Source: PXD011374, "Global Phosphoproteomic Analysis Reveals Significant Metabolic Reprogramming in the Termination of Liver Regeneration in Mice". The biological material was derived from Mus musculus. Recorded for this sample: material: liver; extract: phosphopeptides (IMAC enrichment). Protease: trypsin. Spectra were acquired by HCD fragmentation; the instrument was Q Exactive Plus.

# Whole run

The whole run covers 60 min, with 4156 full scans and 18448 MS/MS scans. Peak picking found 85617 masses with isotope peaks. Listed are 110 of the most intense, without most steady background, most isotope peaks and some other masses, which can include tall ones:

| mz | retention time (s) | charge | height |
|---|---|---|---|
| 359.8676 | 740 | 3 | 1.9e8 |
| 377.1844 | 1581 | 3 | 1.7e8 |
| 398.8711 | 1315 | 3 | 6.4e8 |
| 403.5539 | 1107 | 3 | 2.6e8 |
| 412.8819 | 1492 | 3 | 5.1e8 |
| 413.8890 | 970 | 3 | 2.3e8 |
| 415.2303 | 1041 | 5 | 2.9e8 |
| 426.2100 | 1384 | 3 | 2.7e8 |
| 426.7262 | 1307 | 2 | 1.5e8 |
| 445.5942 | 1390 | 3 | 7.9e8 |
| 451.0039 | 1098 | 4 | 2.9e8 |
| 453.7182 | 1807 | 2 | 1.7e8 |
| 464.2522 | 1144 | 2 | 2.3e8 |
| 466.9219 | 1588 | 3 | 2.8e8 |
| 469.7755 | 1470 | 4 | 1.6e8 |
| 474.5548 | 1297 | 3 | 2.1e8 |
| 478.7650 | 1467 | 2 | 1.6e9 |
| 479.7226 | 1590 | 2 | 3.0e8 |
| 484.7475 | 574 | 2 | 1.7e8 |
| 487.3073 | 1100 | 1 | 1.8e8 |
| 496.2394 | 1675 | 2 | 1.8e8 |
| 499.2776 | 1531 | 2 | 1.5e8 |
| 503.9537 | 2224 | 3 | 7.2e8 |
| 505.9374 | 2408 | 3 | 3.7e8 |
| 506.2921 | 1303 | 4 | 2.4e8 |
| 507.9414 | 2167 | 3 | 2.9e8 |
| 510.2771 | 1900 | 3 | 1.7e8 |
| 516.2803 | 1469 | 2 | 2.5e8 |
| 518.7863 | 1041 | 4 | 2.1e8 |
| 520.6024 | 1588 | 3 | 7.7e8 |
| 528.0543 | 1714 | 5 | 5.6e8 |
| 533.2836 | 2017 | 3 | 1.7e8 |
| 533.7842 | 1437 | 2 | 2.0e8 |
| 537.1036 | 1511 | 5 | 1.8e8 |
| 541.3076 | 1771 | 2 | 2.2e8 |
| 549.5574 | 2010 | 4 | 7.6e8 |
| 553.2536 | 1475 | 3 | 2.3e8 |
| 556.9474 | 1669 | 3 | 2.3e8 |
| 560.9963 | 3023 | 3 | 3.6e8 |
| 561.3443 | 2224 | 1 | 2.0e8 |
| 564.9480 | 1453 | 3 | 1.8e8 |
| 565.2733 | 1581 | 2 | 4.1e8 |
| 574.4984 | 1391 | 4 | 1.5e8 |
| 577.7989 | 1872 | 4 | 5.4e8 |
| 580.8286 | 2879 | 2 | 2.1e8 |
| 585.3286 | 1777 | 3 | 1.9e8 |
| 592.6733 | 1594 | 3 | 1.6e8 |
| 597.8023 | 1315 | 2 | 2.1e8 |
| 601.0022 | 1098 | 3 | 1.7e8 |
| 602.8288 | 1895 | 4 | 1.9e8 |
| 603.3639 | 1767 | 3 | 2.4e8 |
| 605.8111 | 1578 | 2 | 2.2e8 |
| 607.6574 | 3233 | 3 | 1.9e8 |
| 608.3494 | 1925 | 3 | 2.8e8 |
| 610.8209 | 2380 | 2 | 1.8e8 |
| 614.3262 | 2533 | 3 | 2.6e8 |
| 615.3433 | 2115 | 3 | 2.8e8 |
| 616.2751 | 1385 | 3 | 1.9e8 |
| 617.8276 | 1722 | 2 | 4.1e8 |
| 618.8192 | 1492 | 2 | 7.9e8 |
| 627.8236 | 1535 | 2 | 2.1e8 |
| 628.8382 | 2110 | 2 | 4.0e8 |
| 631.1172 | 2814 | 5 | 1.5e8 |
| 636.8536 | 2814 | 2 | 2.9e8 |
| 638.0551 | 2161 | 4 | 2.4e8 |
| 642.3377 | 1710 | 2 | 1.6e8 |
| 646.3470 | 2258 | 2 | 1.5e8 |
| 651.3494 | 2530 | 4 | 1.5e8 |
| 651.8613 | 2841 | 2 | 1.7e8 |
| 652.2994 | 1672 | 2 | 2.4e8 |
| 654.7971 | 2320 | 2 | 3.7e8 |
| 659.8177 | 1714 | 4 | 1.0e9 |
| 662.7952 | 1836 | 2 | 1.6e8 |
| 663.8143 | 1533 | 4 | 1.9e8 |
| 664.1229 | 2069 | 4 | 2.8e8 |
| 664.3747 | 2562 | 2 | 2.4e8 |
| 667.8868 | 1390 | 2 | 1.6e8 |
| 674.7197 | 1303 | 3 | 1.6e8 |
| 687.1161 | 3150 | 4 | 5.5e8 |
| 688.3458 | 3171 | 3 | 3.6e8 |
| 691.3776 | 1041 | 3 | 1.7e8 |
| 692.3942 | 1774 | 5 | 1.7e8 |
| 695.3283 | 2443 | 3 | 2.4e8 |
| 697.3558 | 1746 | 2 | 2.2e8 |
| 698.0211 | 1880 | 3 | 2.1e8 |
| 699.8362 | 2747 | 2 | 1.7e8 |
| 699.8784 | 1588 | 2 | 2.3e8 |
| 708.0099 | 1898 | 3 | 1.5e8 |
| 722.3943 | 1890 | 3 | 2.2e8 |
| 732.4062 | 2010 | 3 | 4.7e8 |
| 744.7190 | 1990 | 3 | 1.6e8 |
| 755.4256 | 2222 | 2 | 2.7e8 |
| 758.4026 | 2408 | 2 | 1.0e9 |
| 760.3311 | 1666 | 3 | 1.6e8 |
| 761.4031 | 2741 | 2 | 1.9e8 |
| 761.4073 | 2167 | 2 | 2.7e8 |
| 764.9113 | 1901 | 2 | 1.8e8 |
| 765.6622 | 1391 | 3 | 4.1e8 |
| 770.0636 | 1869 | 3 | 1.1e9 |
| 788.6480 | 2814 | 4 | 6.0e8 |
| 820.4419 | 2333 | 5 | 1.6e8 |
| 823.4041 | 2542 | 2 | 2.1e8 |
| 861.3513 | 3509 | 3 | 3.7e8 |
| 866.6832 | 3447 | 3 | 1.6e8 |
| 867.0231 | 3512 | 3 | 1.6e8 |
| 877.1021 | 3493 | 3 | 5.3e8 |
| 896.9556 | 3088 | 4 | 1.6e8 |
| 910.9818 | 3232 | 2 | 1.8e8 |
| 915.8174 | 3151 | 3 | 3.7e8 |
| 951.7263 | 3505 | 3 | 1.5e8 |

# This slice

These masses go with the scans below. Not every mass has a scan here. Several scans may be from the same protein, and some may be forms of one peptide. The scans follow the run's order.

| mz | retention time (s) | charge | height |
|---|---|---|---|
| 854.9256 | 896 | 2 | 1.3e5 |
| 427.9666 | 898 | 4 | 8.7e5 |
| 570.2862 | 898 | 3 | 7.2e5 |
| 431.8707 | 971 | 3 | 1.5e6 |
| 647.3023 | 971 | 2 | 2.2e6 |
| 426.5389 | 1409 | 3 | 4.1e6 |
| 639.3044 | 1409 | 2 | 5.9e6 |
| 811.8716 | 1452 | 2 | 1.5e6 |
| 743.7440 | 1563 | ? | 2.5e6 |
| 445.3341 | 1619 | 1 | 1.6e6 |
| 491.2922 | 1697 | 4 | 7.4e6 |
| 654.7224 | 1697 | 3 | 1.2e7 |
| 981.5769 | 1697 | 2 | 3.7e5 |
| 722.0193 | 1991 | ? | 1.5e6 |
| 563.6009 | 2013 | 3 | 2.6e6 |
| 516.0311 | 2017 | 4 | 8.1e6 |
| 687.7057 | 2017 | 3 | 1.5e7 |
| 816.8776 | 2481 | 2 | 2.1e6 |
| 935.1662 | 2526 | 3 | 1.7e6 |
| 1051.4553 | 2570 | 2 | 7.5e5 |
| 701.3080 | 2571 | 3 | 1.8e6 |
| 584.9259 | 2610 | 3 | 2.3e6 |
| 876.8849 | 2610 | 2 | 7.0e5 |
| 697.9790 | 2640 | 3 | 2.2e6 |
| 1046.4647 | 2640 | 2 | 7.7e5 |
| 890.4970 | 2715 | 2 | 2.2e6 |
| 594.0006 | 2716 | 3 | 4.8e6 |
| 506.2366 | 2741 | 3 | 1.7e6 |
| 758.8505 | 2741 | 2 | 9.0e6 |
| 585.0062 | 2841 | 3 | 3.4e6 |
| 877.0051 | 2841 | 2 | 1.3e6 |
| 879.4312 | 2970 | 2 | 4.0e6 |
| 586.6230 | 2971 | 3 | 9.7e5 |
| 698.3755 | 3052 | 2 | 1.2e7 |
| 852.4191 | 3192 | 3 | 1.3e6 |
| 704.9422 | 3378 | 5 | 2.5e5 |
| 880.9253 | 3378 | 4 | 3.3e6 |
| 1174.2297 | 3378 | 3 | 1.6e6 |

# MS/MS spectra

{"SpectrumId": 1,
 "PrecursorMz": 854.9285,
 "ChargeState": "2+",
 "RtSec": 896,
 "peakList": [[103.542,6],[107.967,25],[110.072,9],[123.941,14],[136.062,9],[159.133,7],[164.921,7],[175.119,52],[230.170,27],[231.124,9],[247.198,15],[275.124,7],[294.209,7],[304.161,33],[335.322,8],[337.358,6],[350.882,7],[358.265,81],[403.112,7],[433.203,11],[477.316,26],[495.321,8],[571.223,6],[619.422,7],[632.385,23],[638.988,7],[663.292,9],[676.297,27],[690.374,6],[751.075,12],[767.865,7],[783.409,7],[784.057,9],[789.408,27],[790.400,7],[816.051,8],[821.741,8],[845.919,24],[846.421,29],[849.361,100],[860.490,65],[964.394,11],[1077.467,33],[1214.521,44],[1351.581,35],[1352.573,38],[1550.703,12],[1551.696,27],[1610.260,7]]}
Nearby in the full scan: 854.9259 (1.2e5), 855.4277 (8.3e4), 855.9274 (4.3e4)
Annotated peaks: 175.12: y1 +R, 304.16: y2 +E, 433.20: y3 +E, 663.29: y5 +TE, 849.36: y7 +GE, 964.39: y8 +D, 1077.47: y9 +L, 1214.52: y10 +H, 1351.58: y11 +H, 676.30: y11²⁺, 358.27: b1 +(tmt)-K, 495.32: b2 +H, 632.39: b3 +H, 860.49: b5 +LD, 767.87: b11²⁺, 477.32: b2-H2O, 845.92: parent-H2O²⁺, 846.42: parent-NH3²⁺, 275.12: int. HH, 110.07: imm(H), 230.17: whole tag, 1352.57: y11+i
Sequence: (tmt)-KHHLDGETEEER
Confidence in the match: 98%
Protein: Glutathione S-transferase Mu 1 (Gstm1, P10649)

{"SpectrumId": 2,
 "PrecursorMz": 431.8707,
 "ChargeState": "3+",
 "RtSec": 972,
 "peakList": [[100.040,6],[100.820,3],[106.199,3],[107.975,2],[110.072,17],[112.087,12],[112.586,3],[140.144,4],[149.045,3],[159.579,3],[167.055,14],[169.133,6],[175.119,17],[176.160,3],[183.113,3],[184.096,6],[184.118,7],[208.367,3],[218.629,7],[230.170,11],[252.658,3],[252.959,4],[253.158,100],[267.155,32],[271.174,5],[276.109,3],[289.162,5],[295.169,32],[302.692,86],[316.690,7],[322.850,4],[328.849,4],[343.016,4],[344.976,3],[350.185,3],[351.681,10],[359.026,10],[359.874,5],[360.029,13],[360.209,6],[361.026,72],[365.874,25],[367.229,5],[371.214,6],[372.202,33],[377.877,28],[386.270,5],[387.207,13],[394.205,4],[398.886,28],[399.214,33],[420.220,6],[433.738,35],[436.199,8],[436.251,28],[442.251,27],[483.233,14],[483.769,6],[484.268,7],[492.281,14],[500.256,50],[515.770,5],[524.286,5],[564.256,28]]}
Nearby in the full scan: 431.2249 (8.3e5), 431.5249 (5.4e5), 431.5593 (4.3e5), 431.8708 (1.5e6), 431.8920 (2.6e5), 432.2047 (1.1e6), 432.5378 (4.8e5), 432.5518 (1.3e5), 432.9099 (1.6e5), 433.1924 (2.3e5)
Annotated peaks: 175.12: y1 +R, 289.16: y2 +N, 436.20: y3 +M(ox), 564.26: y4 +Q, 367.23: b1 +(tmt)-H, 184.12: b1²⁺, 372.20: y3-CH4SO, 500.26: y4-CH4SO, 436.25: b2-H3PO4, 218.63: b2-H3PO4²⁺, 267.16: b3-H3PO4²⁺, 316.69: b4-H3PO4²⁺, 399.21: parent-H3PO4³⁺, 110.07: imm(H), 112.09: imm(R-NH3), 230.17: whole tag
Sequence: (tmt)-HS(ph)PVQM(ox)NR
Confidence in the match: 99%
Protein: F-BAR domain only protein 2 (Fcho2, Q3UQN2)

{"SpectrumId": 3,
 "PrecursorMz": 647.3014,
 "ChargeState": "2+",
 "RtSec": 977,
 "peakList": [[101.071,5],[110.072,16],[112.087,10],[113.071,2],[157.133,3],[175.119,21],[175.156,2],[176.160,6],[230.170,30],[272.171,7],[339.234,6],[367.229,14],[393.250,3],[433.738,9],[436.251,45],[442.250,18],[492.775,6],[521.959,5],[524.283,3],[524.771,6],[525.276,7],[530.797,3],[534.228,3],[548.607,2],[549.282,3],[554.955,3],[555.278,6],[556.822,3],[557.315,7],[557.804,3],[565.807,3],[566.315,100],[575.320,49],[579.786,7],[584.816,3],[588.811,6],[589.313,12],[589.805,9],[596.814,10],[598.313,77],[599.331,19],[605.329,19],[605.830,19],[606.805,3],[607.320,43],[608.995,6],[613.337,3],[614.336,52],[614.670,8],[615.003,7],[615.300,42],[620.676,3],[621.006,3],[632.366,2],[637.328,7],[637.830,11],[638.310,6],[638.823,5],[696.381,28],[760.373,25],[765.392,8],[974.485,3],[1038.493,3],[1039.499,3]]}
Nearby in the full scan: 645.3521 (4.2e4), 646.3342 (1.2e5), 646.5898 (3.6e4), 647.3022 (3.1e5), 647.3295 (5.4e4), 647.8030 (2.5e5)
Annotated peaks: 175.12: y1 +R, 760.37: y6, 367.23: b1 +(tmt)-H, 534.23: b2 +S(ph), 696.38: y6-CH4SO, 436.25: b2-H3PO4, 632.37: b4-H3PO4, 339.23: a1, 598.31: parent-H3PO4²⁺, 615.30: parent-CH4SO²⁺, 638.31: parent-H2O²⁺, 101.07: imm(Q), 110.07: imm(H), 112.09: imm(R-NH3), 230.17: whole tag
Sequence: (tmt)-HS(ph)PVQM(ox)NR
Confidence in the match: 98%
Protein: F-BAR domain only protein 2 (Fcho2, Q3UQN2)

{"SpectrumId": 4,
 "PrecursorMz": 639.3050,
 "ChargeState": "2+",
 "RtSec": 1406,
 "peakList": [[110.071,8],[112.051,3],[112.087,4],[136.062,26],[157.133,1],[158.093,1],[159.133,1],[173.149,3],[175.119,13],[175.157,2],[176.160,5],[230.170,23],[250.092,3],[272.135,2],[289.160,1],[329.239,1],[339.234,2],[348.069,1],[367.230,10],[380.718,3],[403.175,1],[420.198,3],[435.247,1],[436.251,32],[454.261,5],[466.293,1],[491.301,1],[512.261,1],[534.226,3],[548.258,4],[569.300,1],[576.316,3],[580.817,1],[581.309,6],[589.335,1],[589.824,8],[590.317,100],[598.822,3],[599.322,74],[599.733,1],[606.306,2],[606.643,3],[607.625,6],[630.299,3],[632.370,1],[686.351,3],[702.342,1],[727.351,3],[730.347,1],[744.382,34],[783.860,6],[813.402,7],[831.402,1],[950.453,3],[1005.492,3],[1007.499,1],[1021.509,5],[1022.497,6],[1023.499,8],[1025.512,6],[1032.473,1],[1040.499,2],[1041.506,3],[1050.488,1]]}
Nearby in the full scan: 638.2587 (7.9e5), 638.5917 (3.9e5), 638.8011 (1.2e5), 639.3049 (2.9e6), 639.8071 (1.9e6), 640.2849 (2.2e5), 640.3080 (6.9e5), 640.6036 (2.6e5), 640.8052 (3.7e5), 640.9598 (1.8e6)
Compared with scan 3, the neutral mass is about 15.99 Da lighter. The peaks in common include that scan's b1, b2 and y1. Moved by the same mass: that scan's y6 to 744.38.
Annotated peaks: 175.12: y1 +R, 289.16: y2 +N, 420.20: y3 +M, 548.26: y4 +Q, 744.38: y6 +PV, 367.23: b1 +(tmt)-H, 534.23: b2 +S(ph), 730.35: b4 +PV, 158.09: y1-NH3, 272.14: y2-NH3, 403.18: y3-NH3, 727.35: y6-NH3, 813.40: y7-H3PO4, 436.25: b2-H3PO4, 632.37: b4-H3PO4, 380.72: b5-H3PO4²⁺, 339.23: a1, 590.32: parent-H3PO4²⁺, 630.30: parent-H2O²⁺, 110.07: imm(H), 112.09: imm(R-NH3), 230.17: whole tag
Sequence: (tmt)-HS(ph)PVQMNR
Confidence in the match: 99%
Protein: F-BAR domain only protein 2 (Fcho2, Q3UQN2)

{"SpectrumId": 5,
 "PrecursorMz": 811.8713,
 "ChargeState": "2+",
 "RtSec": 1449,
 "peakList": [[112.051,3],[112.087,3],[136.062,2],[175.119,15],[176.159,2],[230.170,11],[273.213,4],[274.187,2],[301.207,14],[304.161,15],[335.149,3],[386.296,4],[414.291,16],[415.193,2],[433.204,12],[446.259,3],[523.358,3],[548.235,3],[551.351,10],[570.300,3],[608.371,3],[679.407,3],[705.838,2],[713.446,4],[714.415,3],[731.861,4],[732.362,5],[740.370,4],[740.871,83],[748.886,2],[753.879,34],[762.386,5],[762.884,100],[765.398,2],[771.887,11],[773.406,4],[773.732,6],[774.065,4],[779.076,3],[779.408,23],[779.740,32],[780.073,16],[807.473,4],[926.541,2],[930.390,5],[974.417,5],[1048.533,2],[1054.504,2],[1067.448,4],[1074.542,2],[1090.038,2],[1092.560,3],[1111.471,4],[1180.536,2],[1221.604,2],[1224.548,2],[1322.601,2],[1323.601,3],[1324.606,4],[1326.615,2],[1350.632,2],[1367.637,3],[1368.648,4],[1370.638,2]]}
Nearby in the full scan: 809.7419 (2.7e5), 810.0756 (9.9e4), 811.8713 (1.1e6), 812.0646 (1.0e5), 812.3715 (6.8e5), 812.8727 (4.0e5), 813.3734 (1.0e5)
Annotated peaks: 175.12: y1 +R, 304.16: y2 +E, 433.20: y3 +E, 548.24: y4 +D, 301.21: b1 +(tmt)-A, 414.29: b2 +L, 551.35: b3 +H, 608.37: b4 +G, 679.41: b5 +A, 807.47: b6 +Q, 415.19: y3-H2O, 974.42: y9-H3PO4, 1111.47: y10-H3PO4, 1092.56: b9-H3PO4, 1221.60: b10-H3PO4, 273.21: a1, 386.30: a2, 523.36: a3, 762.88: parent-H3PO4²⁺, 112.09: imm(R-NH3), 230.17: whole tag
Sequence: (tmt)-ALHGAQTS(ph)DEER
Confidence in the match: 60%
Competing matches: (tmt)-ALHGAQT(ph)SDEER - 35%
Protein: SRA stem-loop-interacting RNA-binding protein, mitochondrial (Slirp, Q9D8T7)

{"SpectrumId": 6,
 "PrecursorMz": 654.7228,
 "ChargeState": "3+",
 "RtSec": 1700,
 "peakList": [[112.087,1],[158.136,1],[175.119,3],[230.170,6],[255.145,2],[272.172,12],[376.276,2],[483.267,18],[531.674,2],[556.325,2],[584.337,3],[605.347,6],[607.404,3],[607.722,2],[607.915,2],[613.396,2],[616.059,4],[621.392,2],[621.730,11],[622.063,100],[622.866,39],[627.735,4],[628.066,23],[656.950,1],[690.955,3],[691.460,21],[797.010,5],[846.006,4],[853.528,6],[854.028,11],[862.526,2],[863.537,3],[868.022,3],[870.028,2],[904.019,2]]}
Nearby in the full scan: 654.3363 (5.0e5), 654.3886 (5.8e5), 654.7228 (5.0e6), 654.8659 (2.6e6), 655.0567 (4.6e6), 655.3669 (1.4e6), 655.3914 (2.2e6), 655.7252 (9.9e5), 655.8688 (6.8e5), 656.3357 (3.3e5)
Annotated peaks: 175.12: y1 +R, 272.17: y2 +P, 483.27: y4 +PN, 656.95: b6²⁺, 255.15: y2-NH3, 691.46: b7-H3PO4²⁺, 797.01: b9-H3PO4²⁺, 622.06: parent-H3PO4³⁺, 112.09: imm(R-NH3), 230.17: whole tag
Sequence: (tmt)-K(tmt)TPAK(tmt)VS(ph)PNPR
Confidence in the match: 98%
Protein: Nuclear mitotic apparatus protein 1 (Numa1, E9Q7G0)

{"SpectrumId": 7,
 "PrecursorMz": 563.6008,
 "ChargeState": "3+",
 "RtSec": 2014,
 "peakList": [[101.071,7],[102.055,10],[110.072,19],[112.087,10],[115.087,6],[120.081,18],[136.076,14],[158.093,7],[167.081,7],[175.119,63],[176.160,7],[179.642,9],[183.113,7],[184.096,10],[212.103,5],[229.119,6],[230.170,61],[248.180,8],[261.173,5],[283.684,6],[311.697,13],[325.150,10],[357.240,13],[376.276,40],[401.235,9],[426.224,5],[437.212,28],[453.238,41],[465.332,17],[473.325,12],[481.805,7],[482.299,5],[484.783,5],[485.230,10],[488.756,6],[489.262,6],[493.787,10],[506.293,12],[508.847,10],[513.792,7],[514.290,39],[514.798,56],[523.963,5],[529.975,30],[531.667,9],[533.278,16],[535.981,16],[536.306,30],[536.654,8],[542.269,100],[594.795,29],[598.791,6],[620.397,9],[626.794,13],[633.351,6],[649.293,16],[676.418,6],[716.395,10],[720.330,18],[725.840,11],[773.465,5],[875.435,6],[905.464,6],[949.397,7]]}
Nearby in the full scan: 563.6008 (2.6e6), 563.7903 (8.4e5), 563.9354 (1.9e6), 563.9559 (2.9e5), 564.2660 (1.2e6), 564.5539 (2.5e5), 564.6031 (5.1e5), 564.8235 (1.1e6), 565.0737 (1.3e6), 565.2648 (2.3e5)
Annotated peaks: 175.12: y1 +R, 437.21: y3 +FD, 649.29: y5 +PD, 325.15: y5²⁺, 720.33: y6 +A, 485.23: b6²⁺, 626.79: b9²⁺ +APD, 158.09: y1-NH3, 633.35: b3-NH3, 905.46: b6-CH4SO, 542.27: parent-CH4SO³⁺, 112.09: imm(R-NH3), 120.08: imm(F), 136.08: imm(Y), 230.17: whole tag
Sequence: (tmt)-RYTM(ox)GDAPDFDR
Confidence in the match: 90%
Protein: Glutathione S-transferase Mu 1 (Gstm1, P10649)

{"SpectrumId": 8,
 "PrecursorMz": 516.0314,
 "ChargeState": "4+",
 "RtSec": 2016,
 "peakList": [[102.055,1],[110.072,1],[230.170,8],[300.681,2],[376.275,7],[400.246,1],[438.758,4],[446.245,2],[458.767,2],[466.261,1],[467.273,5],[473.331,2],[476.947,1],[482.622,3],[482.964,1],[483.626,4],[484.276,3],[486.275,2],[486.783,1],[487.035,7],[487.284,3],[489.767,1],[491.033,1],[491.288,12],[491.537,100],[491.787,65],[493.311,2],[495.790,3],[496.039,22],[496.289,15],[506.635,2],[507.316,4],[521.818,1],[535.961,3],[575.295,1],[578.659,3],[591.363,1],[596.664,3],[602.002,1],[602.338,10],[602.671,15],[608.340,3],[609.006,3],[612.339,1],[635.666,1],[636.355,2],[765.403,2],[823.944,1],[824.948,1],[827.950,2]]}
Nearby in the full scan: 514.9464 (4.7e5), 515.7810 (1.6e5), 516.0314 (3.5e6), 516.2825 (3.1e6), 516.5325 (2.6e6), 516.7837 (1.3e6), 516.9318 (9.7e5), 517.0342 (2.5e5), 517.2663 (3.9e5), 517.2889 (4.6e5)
Annotated peaks: 376.28: y1 +K(tmt), 507.32: y2 +M, 636.36: y3 +E, 765.40: y4 +E, 489.77: y6²⁺ +GR, 483.63: y8³⁺ +LK(tmt), 446.25: b2 +(tmt)-SE, 493.31: b5-H3PO4²⁺, 521.82: b6-H3PO4²⁺, 491.54: parent-H3PO4⁴⁺, 102.06: imm(E), 230.17: whole tag, 491.79: parent-H3PO4⁴⁺+i
Sequence: (tmt)-SES(ph)LK(tmt)GREEMK(tmt)
Confidence in the match: 90%
Competing matches: (tmt)-S(ph)ESLK(tmt)GREEMK(tmt) - 5%
Protein: Rho guanine nucleotide exchange factor 11 (Arhgef11, Q68FM7)

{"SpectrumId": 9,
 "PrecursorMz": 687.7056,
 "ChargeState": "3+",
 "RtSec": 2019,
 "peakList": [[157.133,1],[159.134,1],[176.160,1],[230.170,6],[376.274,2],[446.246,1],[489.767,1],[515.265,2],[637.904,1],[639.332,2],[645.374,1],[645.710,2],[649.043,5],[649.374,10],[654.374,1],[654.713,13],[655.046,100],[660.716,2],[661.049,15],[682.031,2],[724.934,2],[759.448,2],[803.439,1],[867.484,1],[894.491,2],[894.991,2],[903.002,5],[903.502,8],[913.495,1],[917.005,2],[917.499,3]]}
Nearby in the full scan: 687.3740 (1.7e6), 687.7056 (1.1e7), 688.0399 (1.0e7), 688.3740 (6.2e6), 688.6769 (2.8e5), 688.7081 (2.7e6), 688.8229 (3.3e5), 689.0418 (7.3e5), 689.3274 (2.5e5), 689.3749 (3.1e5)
Same neutral mass as scan 8, at another charge and at about the same time. Recurring here: that scan's b2, y1 and y6²⁺.
Annotated peaks: 376.27: y1 +K(tmt), 489.77: y6²⁺, 724.93: y8²⁺ +LK(tmt), 446.25: b2 +(tmt)-SE, 903.50: y5-H2O, 759.45: y9-H3PO4²⁺, 515.27: b3-H3PO4, 655.05: parent-H3PO4³⁺, 682.03: parent-NH3³⁺, 230.17: whole tag
Sequence: (tmt)-SES(ph)LK(tmt)GREEMK(tmt)
Confidence in the match: 90%
Protein: Rho guanine nucleotide exchange factor 11 (Arhgef11, Q68FM7)

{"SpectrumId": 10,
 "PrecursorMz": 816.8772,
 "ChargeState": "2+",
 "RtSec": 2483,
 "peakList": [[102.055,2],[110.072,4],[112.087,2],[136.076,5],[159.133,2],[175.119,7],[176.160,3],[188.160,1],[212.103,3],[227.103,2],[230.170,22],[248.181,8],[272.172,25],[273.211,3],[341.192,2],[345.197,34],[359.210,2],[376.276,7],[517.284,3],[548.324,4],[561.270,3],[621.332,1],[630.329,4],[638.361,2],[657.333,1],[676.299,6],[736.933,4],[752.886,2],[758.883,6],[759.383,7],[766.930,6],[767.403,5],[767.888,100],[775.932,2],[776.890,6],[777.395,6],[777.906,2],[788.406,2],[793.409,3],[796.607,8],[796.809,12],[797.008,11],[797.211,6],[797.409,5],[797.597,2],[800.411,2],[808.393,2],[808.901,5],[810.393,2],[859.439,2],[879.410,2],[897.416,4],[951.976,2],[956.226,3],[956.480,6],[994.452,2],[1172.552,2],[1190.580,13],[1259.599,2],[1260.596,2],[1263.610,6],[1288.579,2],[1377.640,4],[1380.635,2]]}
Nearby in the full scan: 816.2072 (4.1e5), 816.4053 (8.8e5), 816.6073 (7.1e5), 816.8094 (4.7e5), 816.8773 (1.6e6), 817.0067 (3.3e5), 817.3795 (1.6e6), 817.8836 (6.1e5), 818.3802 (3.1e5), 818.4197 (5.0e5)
Annotated peaks: no ion series assigned
Sequence: unknown

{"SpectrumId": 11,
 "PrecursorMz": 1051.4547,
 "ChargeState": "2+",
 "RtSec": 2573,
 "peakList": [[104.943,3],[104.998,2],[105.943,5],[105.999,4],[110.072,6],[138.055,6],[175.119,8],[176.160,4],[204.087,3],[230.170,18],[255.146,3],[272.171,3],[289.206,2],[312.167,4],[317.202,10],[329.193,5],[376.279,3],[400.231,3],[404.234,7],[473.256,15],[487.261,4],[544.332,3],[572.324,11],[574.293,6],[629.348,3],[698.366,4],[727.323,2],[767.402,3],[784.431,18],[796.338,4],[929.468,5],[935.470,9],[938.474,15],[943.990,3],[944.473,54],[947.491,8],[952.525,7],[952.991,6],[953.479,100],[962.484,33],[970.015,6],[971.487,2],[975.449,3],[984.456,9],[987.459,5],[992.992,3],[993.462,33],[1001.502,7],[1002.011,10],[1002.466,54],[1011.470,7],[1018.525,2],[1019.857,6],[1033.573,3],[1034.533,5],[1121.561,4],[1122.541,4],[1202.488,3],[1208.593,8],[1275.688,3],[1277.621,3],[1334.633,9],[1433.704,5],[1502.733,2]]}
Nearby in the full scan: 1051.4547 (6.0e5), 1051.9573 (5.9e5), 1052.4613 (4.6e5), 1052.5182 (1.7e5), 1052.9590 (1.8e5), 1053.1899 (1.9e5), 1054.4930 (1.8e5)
Annotated peaks: 175.12: y1 +R, 272.17: y2 +P, 329.19: y3 +G, 400.23: y4 +A, 487.26: y5 +S, 574.29: y6 +S, 784.43: y8 +PI, 947.49: y9 +Y, 1034.53: y10 +S, 1121.56: y11 +S, 1208.59: y12 +S, 317.20: b1 +(tmt)-S, 404.23: b2 +S, 727.32: b5 +S(ph)VG, 255.15: y2-NH3, 312.17: y3-NH3, 767.40: y8-NH3, 1277.62: y13-H3PO4, 1334.63: y14-H3PO4, 1433.70: y15-H3PO4, 473.26: b3-H3PO4, 572.32: b4-H3PO4, 629.35: b5-H3PO4, 796.34: b6-H3PO4, 289.21: a1, 1002.47: parent-H3PO4²⁺, 230.17: whole tag
Sequence: (tmt)-SSS(ph)VGS(ph)SSSYPISSAGPR
Confidence in the match: 95%
Protein: Plectin (Plec, Q9QXS1)

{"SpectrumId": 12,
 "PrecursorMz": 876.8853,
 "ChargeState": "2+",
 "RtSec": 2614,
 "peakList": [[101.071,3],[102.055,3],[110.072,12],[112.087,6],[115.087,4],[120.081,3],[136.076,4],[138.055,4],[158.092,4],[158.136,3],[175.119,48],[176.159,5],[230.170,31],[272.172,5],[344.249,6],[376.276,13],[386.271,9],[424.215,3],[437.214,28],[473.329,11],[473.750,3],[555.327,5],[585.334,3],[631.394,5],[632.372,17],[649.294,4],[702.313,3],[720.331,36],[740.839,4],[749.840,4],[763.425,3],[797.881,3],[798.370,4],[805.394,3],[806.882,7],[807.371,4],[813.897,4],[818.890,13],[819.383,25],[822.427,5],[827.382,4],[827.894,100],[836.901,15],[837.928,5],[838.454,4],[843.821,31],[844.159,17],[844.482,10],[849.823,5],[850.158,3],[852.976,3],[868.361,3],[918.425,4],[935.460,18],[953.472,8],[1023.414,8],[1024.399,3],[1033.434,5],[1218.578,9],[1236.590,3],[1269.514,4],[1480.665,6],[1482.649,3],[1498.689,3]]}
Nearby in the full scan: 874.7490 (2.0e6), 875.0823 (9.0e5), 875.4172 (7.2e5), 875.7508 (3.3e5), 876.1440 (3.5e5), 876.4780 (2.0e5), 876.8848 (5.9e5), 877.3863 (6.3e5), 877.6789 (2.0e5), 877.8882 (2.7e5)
Compared with scan 7, the neutral mass is about 63.98 Da heavier. Shared peaks include that scan's y1, y3, y5 and y6.
Annotated peaks: 175.12: y1 +R, 437.21: y3 +FD, 649.29: y5 +PD, 720.33: y6 +A, 1023.41: y9 +MGD, 386.27: b1 +(tmt)-R, 1033.43: b6, 158.09: y1-NH3, 702.31: y6-H2O, 1269.51: y11-H3PO4, 632.37: b3-H3PO4, 935.46: b6-H3PO4, 1218.58: b9-H3PO4, 1480.67: b11-H3PO4, 740.84: b11-H3PO4²⁺, 827.89: parent-H3PO4²⁺, 112.09: imm(R-NH3), 120.08: imm(F), 136.08: imm(Y), 230.17: whole tag
Sequence: (tmt)-RYT(ph)MGDAPDFDR
Confidence in the match: 99%
Protein: Glutathione S-transferase Mu 1 (Gstm1, P10649)

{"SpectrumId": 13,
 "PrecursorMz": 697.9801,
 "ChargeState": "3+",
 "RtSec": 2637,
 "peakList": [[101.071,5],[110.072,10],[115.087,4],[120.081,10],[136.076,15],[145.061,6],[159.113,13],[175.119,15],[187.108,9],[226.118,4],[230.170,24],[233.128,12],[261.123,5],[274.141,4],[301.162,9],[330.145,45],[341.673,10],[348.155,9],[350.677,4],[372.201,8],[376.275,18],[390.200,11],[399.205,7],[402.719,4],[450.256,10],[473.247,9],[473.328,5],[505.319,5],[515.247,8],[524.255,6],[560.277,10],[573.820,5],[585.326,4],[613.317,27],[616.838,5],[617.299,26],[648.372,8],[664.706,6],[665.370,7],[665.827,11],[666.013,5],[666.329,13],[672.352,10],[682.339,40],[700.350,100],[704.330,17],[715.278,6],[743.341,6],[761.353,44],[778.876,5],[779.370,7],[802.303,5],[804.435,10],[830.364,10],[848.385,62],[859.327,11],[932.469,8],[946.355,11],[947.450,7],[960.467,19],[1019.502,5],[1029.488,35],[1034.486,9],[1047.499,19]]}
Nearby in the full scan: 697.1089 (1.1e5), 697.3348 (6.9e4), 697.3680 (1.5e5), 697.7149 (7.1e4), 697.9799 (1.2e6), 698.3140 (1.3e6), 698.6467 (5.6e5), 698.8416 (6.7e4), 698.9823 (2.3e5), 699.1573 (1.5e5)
Annotated peaks: 175.12: y1 +R, 715.28: y7, 802.30: y8 +S, 859.33: y9 +G, 946.36: y10 +S, 450.26: b2 +(tmt)-GY, 613.32: b3 +Y, 700.35: b4 +S, 960.47: b6 +PY, 1047.50: b7 +S, 301.16: y3-H3PO4, 372.20: y4-H3PO4, 473.25: y5-H3PO4, 560.28: y6-H3PO4, 617.30: y7-H3PO4, 704.33: y8-H3PO4, 761.35: y9-H3PO4, 848.39: y10-H3PO4, 947.45: y11-H3PO4, 1034.49: y12-H3PO4, 682.34: b4-H2O, 1029.49: b7-H2O, 585.33: a3, 672.35: a4, 932.47: a6, 1019.50: a7, 145.06: int. SG, 159.11: int. SV-CO, 187.11: int. SV, 233.13: int. PY-CO, 261.12: int. PY, 274.14: int. SVS, 330.15: int. YSP-H2O, 348.16: int. YSP, 136.08: imm(Y), 230.17: whole tag
Sequence: (tmt)-GYYSPYSVSGSGSTAGS(ph)R
Confidence in the match: 80%
Competing matches: (tmt)-GYYSPYSVSGSGS(ph)TAGSR - 15%
Protein: Plectin (Plec, Q9QXS1)

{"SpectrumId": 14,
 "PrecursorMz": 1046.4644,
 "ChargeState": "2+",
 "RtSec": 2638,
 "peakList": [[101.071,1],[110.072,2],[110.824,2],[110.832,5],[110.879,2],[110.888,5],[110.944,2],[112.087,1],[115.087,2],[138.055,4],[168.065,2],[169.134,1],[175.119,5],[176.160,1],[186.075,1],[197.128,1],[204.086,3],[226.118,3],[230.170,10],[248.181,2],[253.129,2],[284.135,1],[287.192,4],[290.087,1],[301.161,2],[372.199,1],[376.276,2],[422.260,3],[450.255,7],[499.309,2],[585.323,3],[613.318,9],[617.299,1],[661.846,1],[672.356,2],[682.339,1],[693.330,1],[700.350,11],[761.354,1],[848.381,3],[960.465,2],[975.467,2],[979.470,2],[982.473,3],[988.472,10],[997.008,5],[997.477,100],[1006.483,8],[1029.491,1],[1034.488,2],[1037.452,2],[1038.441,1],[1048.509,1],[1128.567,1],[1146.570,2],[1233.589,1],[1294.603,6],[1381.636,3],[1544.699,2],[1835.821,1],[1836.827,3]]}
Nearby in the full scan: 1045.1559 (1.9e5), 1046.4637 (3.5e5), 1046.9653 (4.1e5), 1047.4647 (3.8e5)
Annotated peaks: 175.12: y1 +R, 287.19: b1 +(tmt)-G, 450.26: b2 +Y, 613.32: b3 +Y, 700.35: b4 +S, 960.47: b6 +PY, 1146.57: b8 +SV, 1233.59: b9 +S, 301.16: y3-H3PO4, 372.20: y4-H3PO4, 617.30: y7-H3PO4, 761.35: y9-H3PO4, 848.38: y10-H3PO4, 1034.49: y12-H3PO4, 1294.60: y14-H3PO4, 1381.64: y15-H3PO4, 1544.70: y16-H3PO4, 682.34: b4-H2O, 1029.49: b7-H2O, 422.26: a2, 585.32: a3, 672.36: a4, 997.48: parent-H3PO4²⁺, 1037.45: parent-H2O²⁺, 112.09: imm(R-NH3), 230.17: whole tag
Sequence: (tmt)-GYYSPYSVSGSGSTAGS(ph)R
Confidence in the match: 70%
Competing matches: (tmt)-GYYSPYSVSGSGS(ph)TAGSR - 15%; (tmt)-GYYSPYSVSGS(ph)GSTAGSR - 15%
Protein: Plectin (Plec, Q9QXS1)

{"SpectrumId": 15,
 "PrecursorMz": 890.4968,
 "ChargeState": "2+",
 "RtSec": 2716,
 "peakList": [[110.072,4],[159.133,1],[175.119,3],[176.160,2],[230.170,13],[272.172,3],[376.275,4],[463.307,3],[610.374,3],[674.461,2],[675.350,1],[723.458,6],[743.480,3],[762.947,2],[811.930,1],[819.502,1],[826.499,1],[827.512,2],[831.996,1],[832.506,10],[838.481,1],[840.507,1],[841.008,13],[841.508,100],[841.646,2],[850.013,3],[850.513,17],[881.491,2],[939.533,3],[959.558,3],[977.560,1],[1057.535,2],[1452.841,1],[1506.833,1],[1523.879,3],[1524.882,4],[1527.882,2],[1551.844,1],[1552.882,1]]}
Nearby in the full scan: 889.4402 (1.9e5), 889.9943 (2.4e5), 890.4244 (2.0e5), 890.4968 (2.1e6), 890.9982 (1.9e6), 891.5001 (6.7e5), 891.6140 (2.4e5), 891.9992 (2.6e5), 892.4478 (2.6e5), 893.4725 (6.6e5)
Annotated peaks: 376.28: y1 +K(tmt), 463.31: y2 +S, 610.37: y3 +F, 723.46: y4 +I, 838.48: y5 +D, 939.53: y6 +T, 674.46: b2 +(tmt)-SK(tmt), 1057.54: b5 +S(ph)TD, 743.48: b3-H3PO4, 959.56: b5-H3PO4, 841.51: parent-H3PO4²⁺, 881.49: parent-H2O²⁺, 230.17: whole tag
Sequence: (tmt)-SK(tmt)S(ph)TDIFSK(tmt)
Confidence in the match: 90%
Competing matches: (tmt)-S(ph)K(tmt)STDIFSK(tmt) - 5%
Protein: Protein NEDD1 (Nedd1, P33215)

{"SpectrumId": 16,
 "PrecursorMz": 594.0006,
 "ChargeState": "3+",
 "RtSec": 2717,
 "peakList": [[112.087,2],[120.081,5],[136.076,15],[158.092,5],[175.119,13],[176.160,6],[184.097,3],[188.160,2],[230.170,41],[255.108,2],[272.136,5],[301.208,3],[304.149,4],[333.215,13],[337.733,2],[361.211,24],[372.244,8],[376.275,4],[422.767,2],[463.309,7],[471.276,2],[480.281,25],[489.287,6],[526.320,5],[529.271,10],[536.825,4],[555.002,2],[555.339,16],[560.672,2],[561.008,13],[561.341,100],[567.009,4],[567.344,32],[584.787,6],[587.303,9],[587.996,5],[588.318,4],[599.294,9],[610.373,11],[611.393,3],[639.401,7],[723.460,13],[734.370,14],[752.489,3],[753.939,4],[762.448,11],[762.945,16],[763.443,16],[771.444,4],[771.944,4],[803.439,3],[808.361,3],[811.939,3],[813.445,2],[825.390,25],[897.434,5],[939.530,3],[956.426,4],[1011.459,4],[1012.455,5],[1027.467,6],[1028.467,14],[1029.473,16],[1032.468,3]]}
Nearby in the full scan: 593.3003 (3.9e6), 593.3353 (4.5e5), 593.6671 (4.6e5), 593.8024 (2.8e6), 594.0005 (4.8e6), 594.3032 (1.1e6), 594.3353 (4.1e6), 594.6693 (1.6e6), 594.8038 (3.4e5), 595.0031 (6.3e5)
The same neutral mass as scan 15, in a different charge state and at about the same time. Shared peaks include that scan's y1, y2, y3, y4 and y6.
Annotated peaks: 376.28: y1 +K(tmt), 463.31: y2 +S, 610.37: y3 +F, 723.46: y4 +I, 939.53: y6 +TD, 337.73: b2²⁺ +(tmt)-SK(tmt), 529.27: b5²⁺ +S(ph)TD, 372.24: b3-H3PO4²⁺, 422.77: b4-H3PO4²⁺, 480.28: b5-H3PO4²⁺, 536.83: b6-H3PO4²⁺, 561.34: parent-H3PO4³⁺, 588.00: parent-H2O³⁺, 588.32: parent-NH3³⁺, 120.08: imm(F), 230.17: whole tag
Sequence: (tmt)-SK(tmt)S(ph)TDIFSK(tmt)
Confidence in the match: 85%
Competing matches: (tmt)-S(ph)K(tmt)STDIFSK(tmt) - 15%
Protein: Protein NEDD1 (Nedd1, P33215)
Likely interfering peptide: (tmt)-MPEFYNR [z=2] - 175.12: y1, 587.30: b3, 599.29: y4, 734.37: b4, 825.39: y6, 897.43: b5

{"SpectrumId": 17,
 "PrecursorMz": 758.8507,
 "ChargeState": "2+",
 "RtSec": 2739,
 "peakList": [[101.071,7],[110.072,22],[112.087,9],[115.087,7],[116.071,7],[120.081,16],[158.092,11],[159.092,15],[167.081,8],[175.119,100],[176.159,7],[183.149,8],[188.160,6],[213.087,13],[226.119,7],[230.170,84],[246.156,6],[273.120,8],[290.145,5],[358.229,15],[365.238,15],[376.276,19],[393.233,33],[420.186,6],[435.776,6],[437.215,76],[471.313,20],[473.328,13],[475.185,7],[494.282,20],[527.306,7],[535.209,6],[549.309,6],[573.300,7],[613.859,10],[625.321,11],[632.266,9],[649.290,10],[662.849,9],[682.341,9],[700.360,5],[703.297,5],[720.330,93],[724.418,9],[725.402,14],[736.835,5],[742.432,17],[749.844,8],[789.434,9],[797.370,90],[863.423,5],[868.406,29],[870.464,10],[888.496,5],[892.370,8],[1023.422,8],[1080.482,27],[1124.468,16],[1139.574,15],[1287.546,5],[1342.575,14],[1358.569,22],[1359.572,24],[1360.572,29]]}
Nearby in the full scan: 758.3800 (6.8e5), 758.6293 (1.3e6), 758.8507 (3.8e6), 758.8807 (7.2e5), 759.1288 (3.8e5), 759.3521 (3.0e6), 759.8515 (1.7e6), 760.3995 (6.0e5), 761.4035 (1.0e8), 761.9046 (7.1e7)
Compared with scan 7, the neutral mass is about 172.09 Da lighter. Shared peaks include scan 7's y1, y3, y5 and y6.
Annotated peaks: 175.12: y1 +R, 290.15: y2 +D, 437.22: y3 +F, 649.29: y5 +PD, 720.33: y6 +A, 892.37: y8 +GD, 1023.42: y9 +M, 1124.47: y10 +T, 393.23: b1 +(tmt)-Y, 494.28: b2 +T, 625.32: b3 +M, 682.34: b4 +G, 797.37: b5 +D, 868.41: b6 +A, 1080.48: b8 +PD, 1342.58: b10 +FD, 158.09: y1-NH3, 273.12: y2-NH3, 420.19: y3-NH3, 535.21: y4-NH3, 632.27: y5-NH3, 703.30: y6-NH3, 365.24: a1, 749.84: parent-H2O²⁺, 213.09: int. PD, 475.19: int. PDFD, 112.09: imm(R-NH3), 120.08: imm(F), 230.17: whole tag
Sequence: (tmt)-YTMGDAPDFDR
Confidence in the match: 99%
Protein: Glutathione S-transferase Mu 1 (Gstm1, P10649)

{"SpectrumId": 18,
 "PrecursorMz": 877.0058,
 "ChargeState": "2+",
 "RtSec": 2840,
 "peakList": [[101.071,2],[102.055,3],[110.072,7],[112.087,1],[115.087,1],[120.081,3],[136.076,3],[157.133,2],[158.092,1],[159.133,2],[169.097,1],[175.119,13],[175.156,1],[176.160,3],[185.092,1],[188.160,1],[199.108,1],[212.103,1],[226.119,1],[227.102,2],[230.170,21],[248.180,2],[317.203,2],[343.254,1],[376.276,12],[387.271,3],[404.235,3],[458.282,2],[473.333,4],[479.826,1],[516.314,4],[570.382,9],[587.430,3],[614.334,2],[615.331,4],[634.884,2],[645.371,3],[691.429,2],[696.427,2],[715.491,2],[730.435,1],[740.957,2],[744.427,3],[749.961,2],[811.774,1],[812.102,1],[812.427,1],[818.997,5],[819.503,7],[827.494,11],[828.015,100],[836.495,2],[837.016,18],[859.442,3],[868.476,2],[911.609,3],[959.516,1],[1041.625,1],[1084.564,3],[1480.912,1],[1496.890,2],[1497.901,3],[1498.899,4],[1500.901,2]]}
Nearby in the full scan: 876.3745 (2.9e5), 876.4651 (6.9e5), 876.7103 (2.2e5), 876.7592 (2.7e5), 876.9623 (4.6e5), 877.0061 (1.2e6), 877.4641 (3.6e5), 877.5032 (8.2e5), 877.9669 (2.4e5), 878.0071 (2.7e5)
Annotated peaks: 175.12: y1 +R, 387.27: y3 +LV, 516.31: y4 +E, 744.43: y6 +VE, 587.43: b1 +(tmt)-K(tmt), 715.49: b2 +Q, 158.09: y1-NH3, 911.61: b4-H3PO4, 634.88: b7-H3PO4²⁺, 691.43: b8-H3PO4²⁺, 1480.91: b9-H3PO4, 740.96: b9-H3PO4²⁺, 828.02: parent-H3PO4²⁺, 101.07: imm(Q), 102.06: imm(E), 112.09: imm(R-NH3), 230.17: whole tag
Sequence: (tmt)-K(tmt)QIT(ph)VEELVR
Confidence in the match: 99%
Protein: Plectin (Plec, Q9QXS1)

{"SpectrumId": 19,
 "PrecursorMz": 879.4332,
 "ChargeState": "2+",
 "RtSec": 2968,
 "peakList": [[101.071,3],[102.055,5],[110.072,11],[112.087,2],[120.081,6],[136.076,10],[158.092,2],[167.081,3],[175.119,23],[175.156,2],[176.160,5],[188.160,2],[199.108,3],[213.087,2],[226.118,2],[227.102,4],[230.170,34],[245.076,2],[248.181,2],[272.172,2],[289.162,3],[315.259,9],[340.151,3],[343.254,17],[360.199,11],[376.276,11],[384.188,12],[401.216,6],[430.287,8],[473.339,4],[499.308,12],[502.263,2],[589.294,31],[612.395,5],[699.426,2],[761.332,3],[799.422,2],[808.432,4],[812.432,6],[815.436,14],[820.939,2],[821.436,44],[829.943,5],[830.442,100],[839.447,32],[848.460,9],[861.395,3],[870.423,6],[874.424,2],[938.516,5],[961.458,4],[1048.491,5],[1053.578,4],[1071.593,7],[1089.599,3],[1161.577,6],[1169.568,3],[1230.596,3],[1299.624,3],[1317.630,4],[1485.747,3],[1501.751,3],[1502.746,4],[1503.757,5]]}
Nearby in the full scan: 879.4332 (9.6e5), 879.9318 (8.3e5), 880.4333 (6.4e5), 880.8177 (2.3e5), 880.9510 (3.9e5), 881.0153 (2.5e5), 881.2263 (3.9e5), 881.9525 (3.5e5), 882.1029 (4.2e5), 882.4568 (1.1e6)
Annotated peaks: 175.12: y1 +R, 401.22: y3 +PE, 502.26: y4 +T, 589.29: y5 +S, 874.42: y8 +LGD, 961.46: y9 +S, 1048.49: y10 +S, 1161.58: y11 +L, 343.25: b1 +(tmt)-L, 430.29: b2 +S, 1169.57: b9, 158.09: y1-NH3, 384.19: y3-NH3, 1230.60: y12-H3PO4, 1317.63: y13-H3PO4, 499.31: b3-H3PO4, 612.40: b4-H3PO4, 699.43: b5-H3PO4, 1071.59: b9-H3PO4, 315.26: a1, 830.44: parent-H3PO4²⁺, 870.42: parent-H2O²⁺, 199.11: int. TP, 227.10: int. PE, 102.06: imm(E), 112.09: imm(R-NH3), 230.17: whole tag
Sequence: (tmt)-LSS(ph)LSSLGDSTPER
Confidence in the match: 99%
Protein: Rho guanine nucleotide exchange factor 11 (Arhgef11, Q68FM7)

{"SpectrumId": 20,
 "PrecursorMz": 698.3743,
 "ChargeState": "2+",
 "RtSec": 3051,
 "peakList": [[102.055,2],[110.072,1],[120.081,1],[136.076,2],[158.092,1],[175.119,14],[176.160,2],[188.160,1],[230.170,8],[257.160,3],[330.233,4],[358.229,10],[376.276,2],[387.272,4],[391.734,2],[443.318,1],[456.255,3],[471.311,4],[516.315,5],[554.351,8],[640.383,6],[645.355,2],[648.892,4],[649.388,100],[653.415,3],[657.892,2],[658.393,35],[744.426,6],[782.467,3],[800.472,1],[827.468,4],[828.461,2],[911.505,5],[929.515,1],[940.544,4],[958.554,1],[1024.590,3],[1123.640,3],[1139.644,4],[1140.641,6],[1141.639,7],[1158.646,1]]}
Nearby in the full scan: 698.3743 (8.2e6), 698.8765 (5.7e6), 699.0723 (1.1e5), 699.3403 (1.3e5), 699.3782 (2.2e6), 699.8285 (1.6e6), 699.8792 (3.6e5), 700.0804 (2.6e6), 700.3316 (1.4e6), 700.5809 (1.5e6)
Against scan 18, the neutral mass is about 357.26 Da lighter. Shared peaks include scan 18's y1, y3, y4 and y6. Shifted by that mass: scan 18's b2 to 358.23 (b1 here).
Annotated peaks: 175.12: y1 +R, 387.27: y3 +LV, 516.32: y4 +E, 645.36: y5 +E, 744.43: y6 +V, 358.23: b1 +(tmt)-Q, 471.31: b2 +I, 158.09: y1-NH3, 257.16: y2-NH3, 827.47: y7-H3PO4, 940.54: y8-H3PO4, 554.35: b3-H3PO4, 653.42: b4-H3PO4, 782.47: b5-H3PO4, 911.51: b6-H3PO4, 1024.59: b7-H3PO4, 330.23: a1, 443.32: a2, 649.39: parent-H3PO4²⁺, 102.06: imm(E), 230.17: whole tag
Sequence: (tmt)-QIT(ph)VEELVR
Confidence in the match: 99%
Protein: Plectin (Plec, Q9QXS1)

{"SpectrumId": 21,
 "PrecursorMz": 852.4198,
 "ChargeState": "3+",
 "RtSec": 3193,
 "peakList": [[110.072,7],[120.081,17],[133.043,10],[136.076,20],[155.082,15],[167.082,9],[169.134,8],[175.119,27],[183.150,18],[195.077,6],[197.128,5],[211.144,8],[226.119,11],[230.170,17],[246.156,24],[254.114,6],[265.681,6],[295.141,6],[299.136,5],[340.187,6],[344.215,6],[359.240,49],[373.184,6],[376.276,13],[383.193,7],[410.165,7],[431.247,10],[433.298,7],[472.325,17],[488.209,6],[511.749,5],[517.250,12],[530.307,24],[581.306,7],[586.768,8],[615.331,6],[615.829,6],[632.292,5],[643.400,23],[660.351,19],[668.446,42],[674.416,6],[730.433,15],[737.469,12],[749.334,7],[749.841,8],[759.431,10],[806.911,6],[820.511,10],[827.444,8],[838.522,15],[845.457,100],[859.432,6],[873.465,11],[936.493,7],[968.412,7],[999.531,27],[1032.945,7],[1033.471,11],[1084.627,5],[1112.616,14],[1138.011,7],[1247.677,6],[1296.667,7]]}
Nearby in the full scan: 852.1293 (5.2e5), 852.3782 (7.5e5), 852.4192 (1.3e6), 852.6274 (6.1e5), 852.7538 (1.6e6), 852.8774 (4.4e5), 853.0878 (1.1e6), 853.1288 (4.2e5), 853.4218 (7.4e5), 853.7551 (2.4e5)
Annotated peaks: 175.12: y1 +R, 246.16: y2 +A, 359.24: y3 +L, 472.33: y4 +I, 668.45: y6 +PV, 936.49: y8 +TS(ph), 581.31: y10²⁺ +PQ, 344.22: b1 +(tmt)-N, 431.25: b2 +S, 643.40: b4 +VL, 730.43: b5 +S, 845.46: b6 +D, 999.53: b8 +PG, 1112.62: b9 +L, 737.47: y7-H3PO4, 838.52: y8-H3PO4, 806.91: y15-H3PO4²⁺, 827.44: b6-H2O, 1296.67: b11-H3PO4, 1084.63: a9, 155.08: int. PG, 169.13: int. PV-CO, 197.13: int. PV, 226.12: int. PQ, 383.19: int. DPGL, 230.17: whole tag
Sequence: (tmt)-NSVLSDPGLDS(ph)PQTS(ph)PVILAR
Confidence in the match: 98%
Protein: Rho guanine nucleotide exchange factor 11 (Arhgef11, Q68FM7)

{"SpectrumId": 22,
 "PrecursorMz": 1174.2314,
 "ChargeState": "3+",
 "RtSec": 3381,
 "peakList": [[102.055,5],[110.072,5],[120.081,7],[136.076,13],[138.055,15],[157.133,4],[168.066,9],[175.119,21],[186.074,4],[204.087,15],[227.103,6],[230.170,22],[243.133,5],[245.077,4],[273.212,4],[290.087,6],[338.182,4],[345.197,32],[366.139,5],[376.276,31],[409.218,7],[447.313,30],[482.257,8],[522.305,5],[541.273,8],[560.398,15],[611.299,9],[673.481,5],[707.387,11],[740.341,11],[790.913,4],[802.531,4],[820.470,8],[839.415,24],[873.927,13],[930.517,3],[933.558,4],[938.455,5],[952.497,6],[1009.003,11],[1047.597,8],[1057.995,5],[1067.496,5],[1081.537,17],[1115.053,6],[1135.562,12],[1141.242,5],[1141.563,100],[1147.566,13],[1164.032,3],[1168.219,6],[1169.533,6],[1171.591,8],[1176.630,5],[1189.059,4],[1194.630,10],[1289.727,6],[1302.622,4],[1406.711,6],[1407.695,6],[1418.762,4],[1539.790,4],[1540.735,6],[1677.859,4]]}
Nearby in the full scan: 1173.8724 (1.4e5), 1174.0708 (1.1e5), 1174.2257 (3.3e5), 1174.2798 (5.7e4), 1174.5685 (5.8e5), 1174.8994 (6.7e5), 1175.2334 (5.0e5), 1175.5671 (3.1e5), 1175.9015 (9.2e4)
Annotated peaks: 175.12: y1 +R, 338.18: y2 +Y, 409.22: y3 +A, 522.31: y4 +I, 707.39: y6 +GQ, 820.47: y7 +I, 933.56: y8 +I, 1047.60: y9 +N, 1176.63: y10 +E, 1289.73: y11 +L, 1418.76: y12 +E, 1058.00: y17²⁺, 1164.03: y19²⁺ +PD, 345.20: b1 +(tmt)-D, 482.26: b2 +H, 611.30: b3 +E, 740.34: b4 +E, 839.42: b5 +V, 952.50: b6 +L, 1081.54: b7 +E, 541.27: b7²⁺, 1194.63: b8 +I, 1406.71: b10 +PD, 1009.00: y17-H3PO4²⁺, 1115.05: y19-H3PO4²⁺, 1171.59: y20-H3PO4²⁺, 873.93: b13-H3PO4²⁺, 938.46: b14-H3PO4²⁺, 1067.50: b16-H3PO4²⁺, 1141.56: parent-H3PO4³⁺, 1168.22: parent-H2O³⁺, 243.13: int. LE, 102.06: imm(E), 110.07: imm(H), 136.08: imm(Y), 230.17: whole tag
Sequence: (tmt)-DHEEVLEIPDRDS(ph)EEELENIIGQIAYR
Confidence in the match: 99%
Protein: Band 3 anion transport protein (Slc4a1, P04919)

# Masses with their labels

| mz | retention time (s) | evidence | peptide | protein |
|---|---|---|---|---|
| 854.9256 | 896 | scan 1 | (tmt)-KHHLDGETEEER | Gstm1 |
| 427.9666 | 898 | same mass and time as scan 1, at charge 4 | (tmt)-KHHLDGETEEER | Gstm1 |
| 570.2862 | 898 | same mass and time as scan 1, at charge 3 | (tmt)-KHHLDGETEEER | Gstm1 |
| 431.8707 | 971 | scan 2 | (tmt)-HS(ph)PVQM(ox)NR | Fcho2 |
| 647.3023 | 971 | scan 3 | (tmt)-HS(ph)PVQM(ox)NR | Fcho2 |
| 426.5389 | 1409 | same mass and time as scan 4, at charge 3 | (tmt)-HS(ph)PVQMNR | Fcho2 |
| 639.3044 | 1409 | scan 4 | (tmt)-HS(ph)PVQMNR | Fcho2 |
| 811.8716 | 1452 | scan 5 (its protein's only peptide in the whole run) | (tmt)-ALHGAQTS(ph)DEER (site uncertain) | Slirp (rests on one peptide) |
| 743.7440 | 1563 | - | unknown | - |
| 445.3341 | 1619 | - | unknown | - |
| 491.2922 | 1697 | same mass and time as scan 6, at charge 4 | (tmt)-K(tmt)TPAK(tmt)VS(ph)PNPR | Numa1 |
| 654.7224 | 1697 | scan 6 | (tmt)-K(tmt)TPAK(tmt)VS(ph)PNPR | Numa1 |
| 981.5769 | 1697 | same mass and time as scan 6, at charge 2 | (tmt)-K(tmt)TPAK(tmt)VS(ph)PNPR | Numa1 |
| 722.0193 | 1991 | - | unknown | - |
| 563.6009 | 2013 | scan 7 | (tmt)-RYTM(ox)GDAPDFDR | Gstm1 |
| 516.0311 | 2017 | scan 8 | (tmt)-SES(ph)LK(tmt)GREEMK(tmt) (site uncertain) | Arhgef11 |
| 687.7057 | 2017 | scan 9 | (tmt)-SES(ph)LK(tmt)GREEMK(tmt) | Arhgef11 |
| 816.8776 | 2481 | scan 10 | unknown | - |
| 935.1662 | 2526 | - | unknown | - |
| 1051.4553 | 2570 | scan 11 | (tmt)-SSS(ph)VGS(ph)SSSYPISSAGPR | Plec |
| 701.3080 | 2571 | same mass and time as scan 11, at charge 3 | (tmt)-SSS(ph)VGS(ph)SSSYPISSAGPR | Plec |
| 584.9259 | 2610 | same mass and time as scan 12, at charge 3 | (tmt)-RYT(ph)MGDAPDFDR | Gstm1 |
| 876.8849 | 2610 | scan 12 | (tmt)-RYT(ph)MGDAPDFDR | Gstm1 |
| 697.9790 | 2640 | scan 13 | (tmt)-GYYSPYSVSGSGSTAGS(ph)R (site uncertain) | Plec |
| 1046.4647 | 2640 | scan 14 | (tmt)-GYYSPYSVSGSGSTAGS(ph)R (site uncertain) | Plec |
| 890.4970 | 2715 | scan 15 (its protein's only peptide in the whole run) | (tmt)-SK(tmt)S(ph)TDIFSK(tmt) (site uncertain) | Nedd1 (rests on one peptide) |
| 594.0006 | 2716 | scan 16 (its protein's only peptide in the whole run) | (tmt)-SK(tmt)S(ph)TDIFSK(tmt) (site uncertain) | Nedd1 (rests on one peptide) |
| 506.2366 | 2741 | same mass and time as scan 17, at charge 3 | (tmt)-YTMGDAPDFDR | Gstm1 |
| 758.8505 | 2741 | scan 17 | (tmt)-YTMGDAPDFDR | Gstm1 |
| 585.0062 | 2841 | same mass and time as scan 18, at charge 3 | (tmt)-K(tmt)QIT(ph)VEELVR | Plec |
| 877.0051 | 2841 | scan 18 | (tmt)-K(tmt)QIT(ph)VEELVR | Plec |
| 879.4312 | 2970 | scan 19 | (tmt)-LSS(ph)LSSLGDSTPER | Arhgef11 |
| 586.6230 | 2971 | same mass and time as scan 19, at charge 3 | (tmt)-LSS(ph)LSSLGDSTPER | Arhgef11 |
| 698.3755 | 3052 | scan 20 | (tmt)-QIT(ph)VEELVR | Plec |
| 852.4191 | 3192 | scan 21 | (tmt)-NSVLSDPGLDS(ph)PQTS(ph)PVILAR | Arhgef11 |
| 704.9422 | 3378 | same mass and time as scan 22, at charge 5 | (tmt)-DHEEVLEIPDRDS(ph)EEELENIIGQIAYR | Slc4a1 |
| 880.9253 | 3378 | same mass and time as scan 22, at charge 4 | (tmt)-DHEEVLEIPDRDS(ph)EEELENIIGQIAYR | Slc4a1 |
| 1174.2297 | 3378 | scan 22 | (tmt)-DHEEVLEIPDRDS(ph)EEELENIIGQIAYR | Slc4a1 |

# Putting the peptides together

- Scans 1, 7, 12 and 17: 3 peptides of Glutathione S-transferase Mu 1 (Gstm1, P10649). These scans cover residues 32-43 and 83-94 of its 218 residues.
- Scans 8, 9, 19 and 21: 3 peptides of Rho guanine nucleotide exchange factor 11 (Arhgef11, Q68FM7). These scans cover residues 12-25, 281-301 and 642-652 of its 1552 residues.
- Scans 11, 13, 14, 18 and 20: 4 peptides of Plectin (Plec, Q9QXS1). These scans cover residues 4034-4043, 4391-4408 and 4617-4634 of its 4691 residues.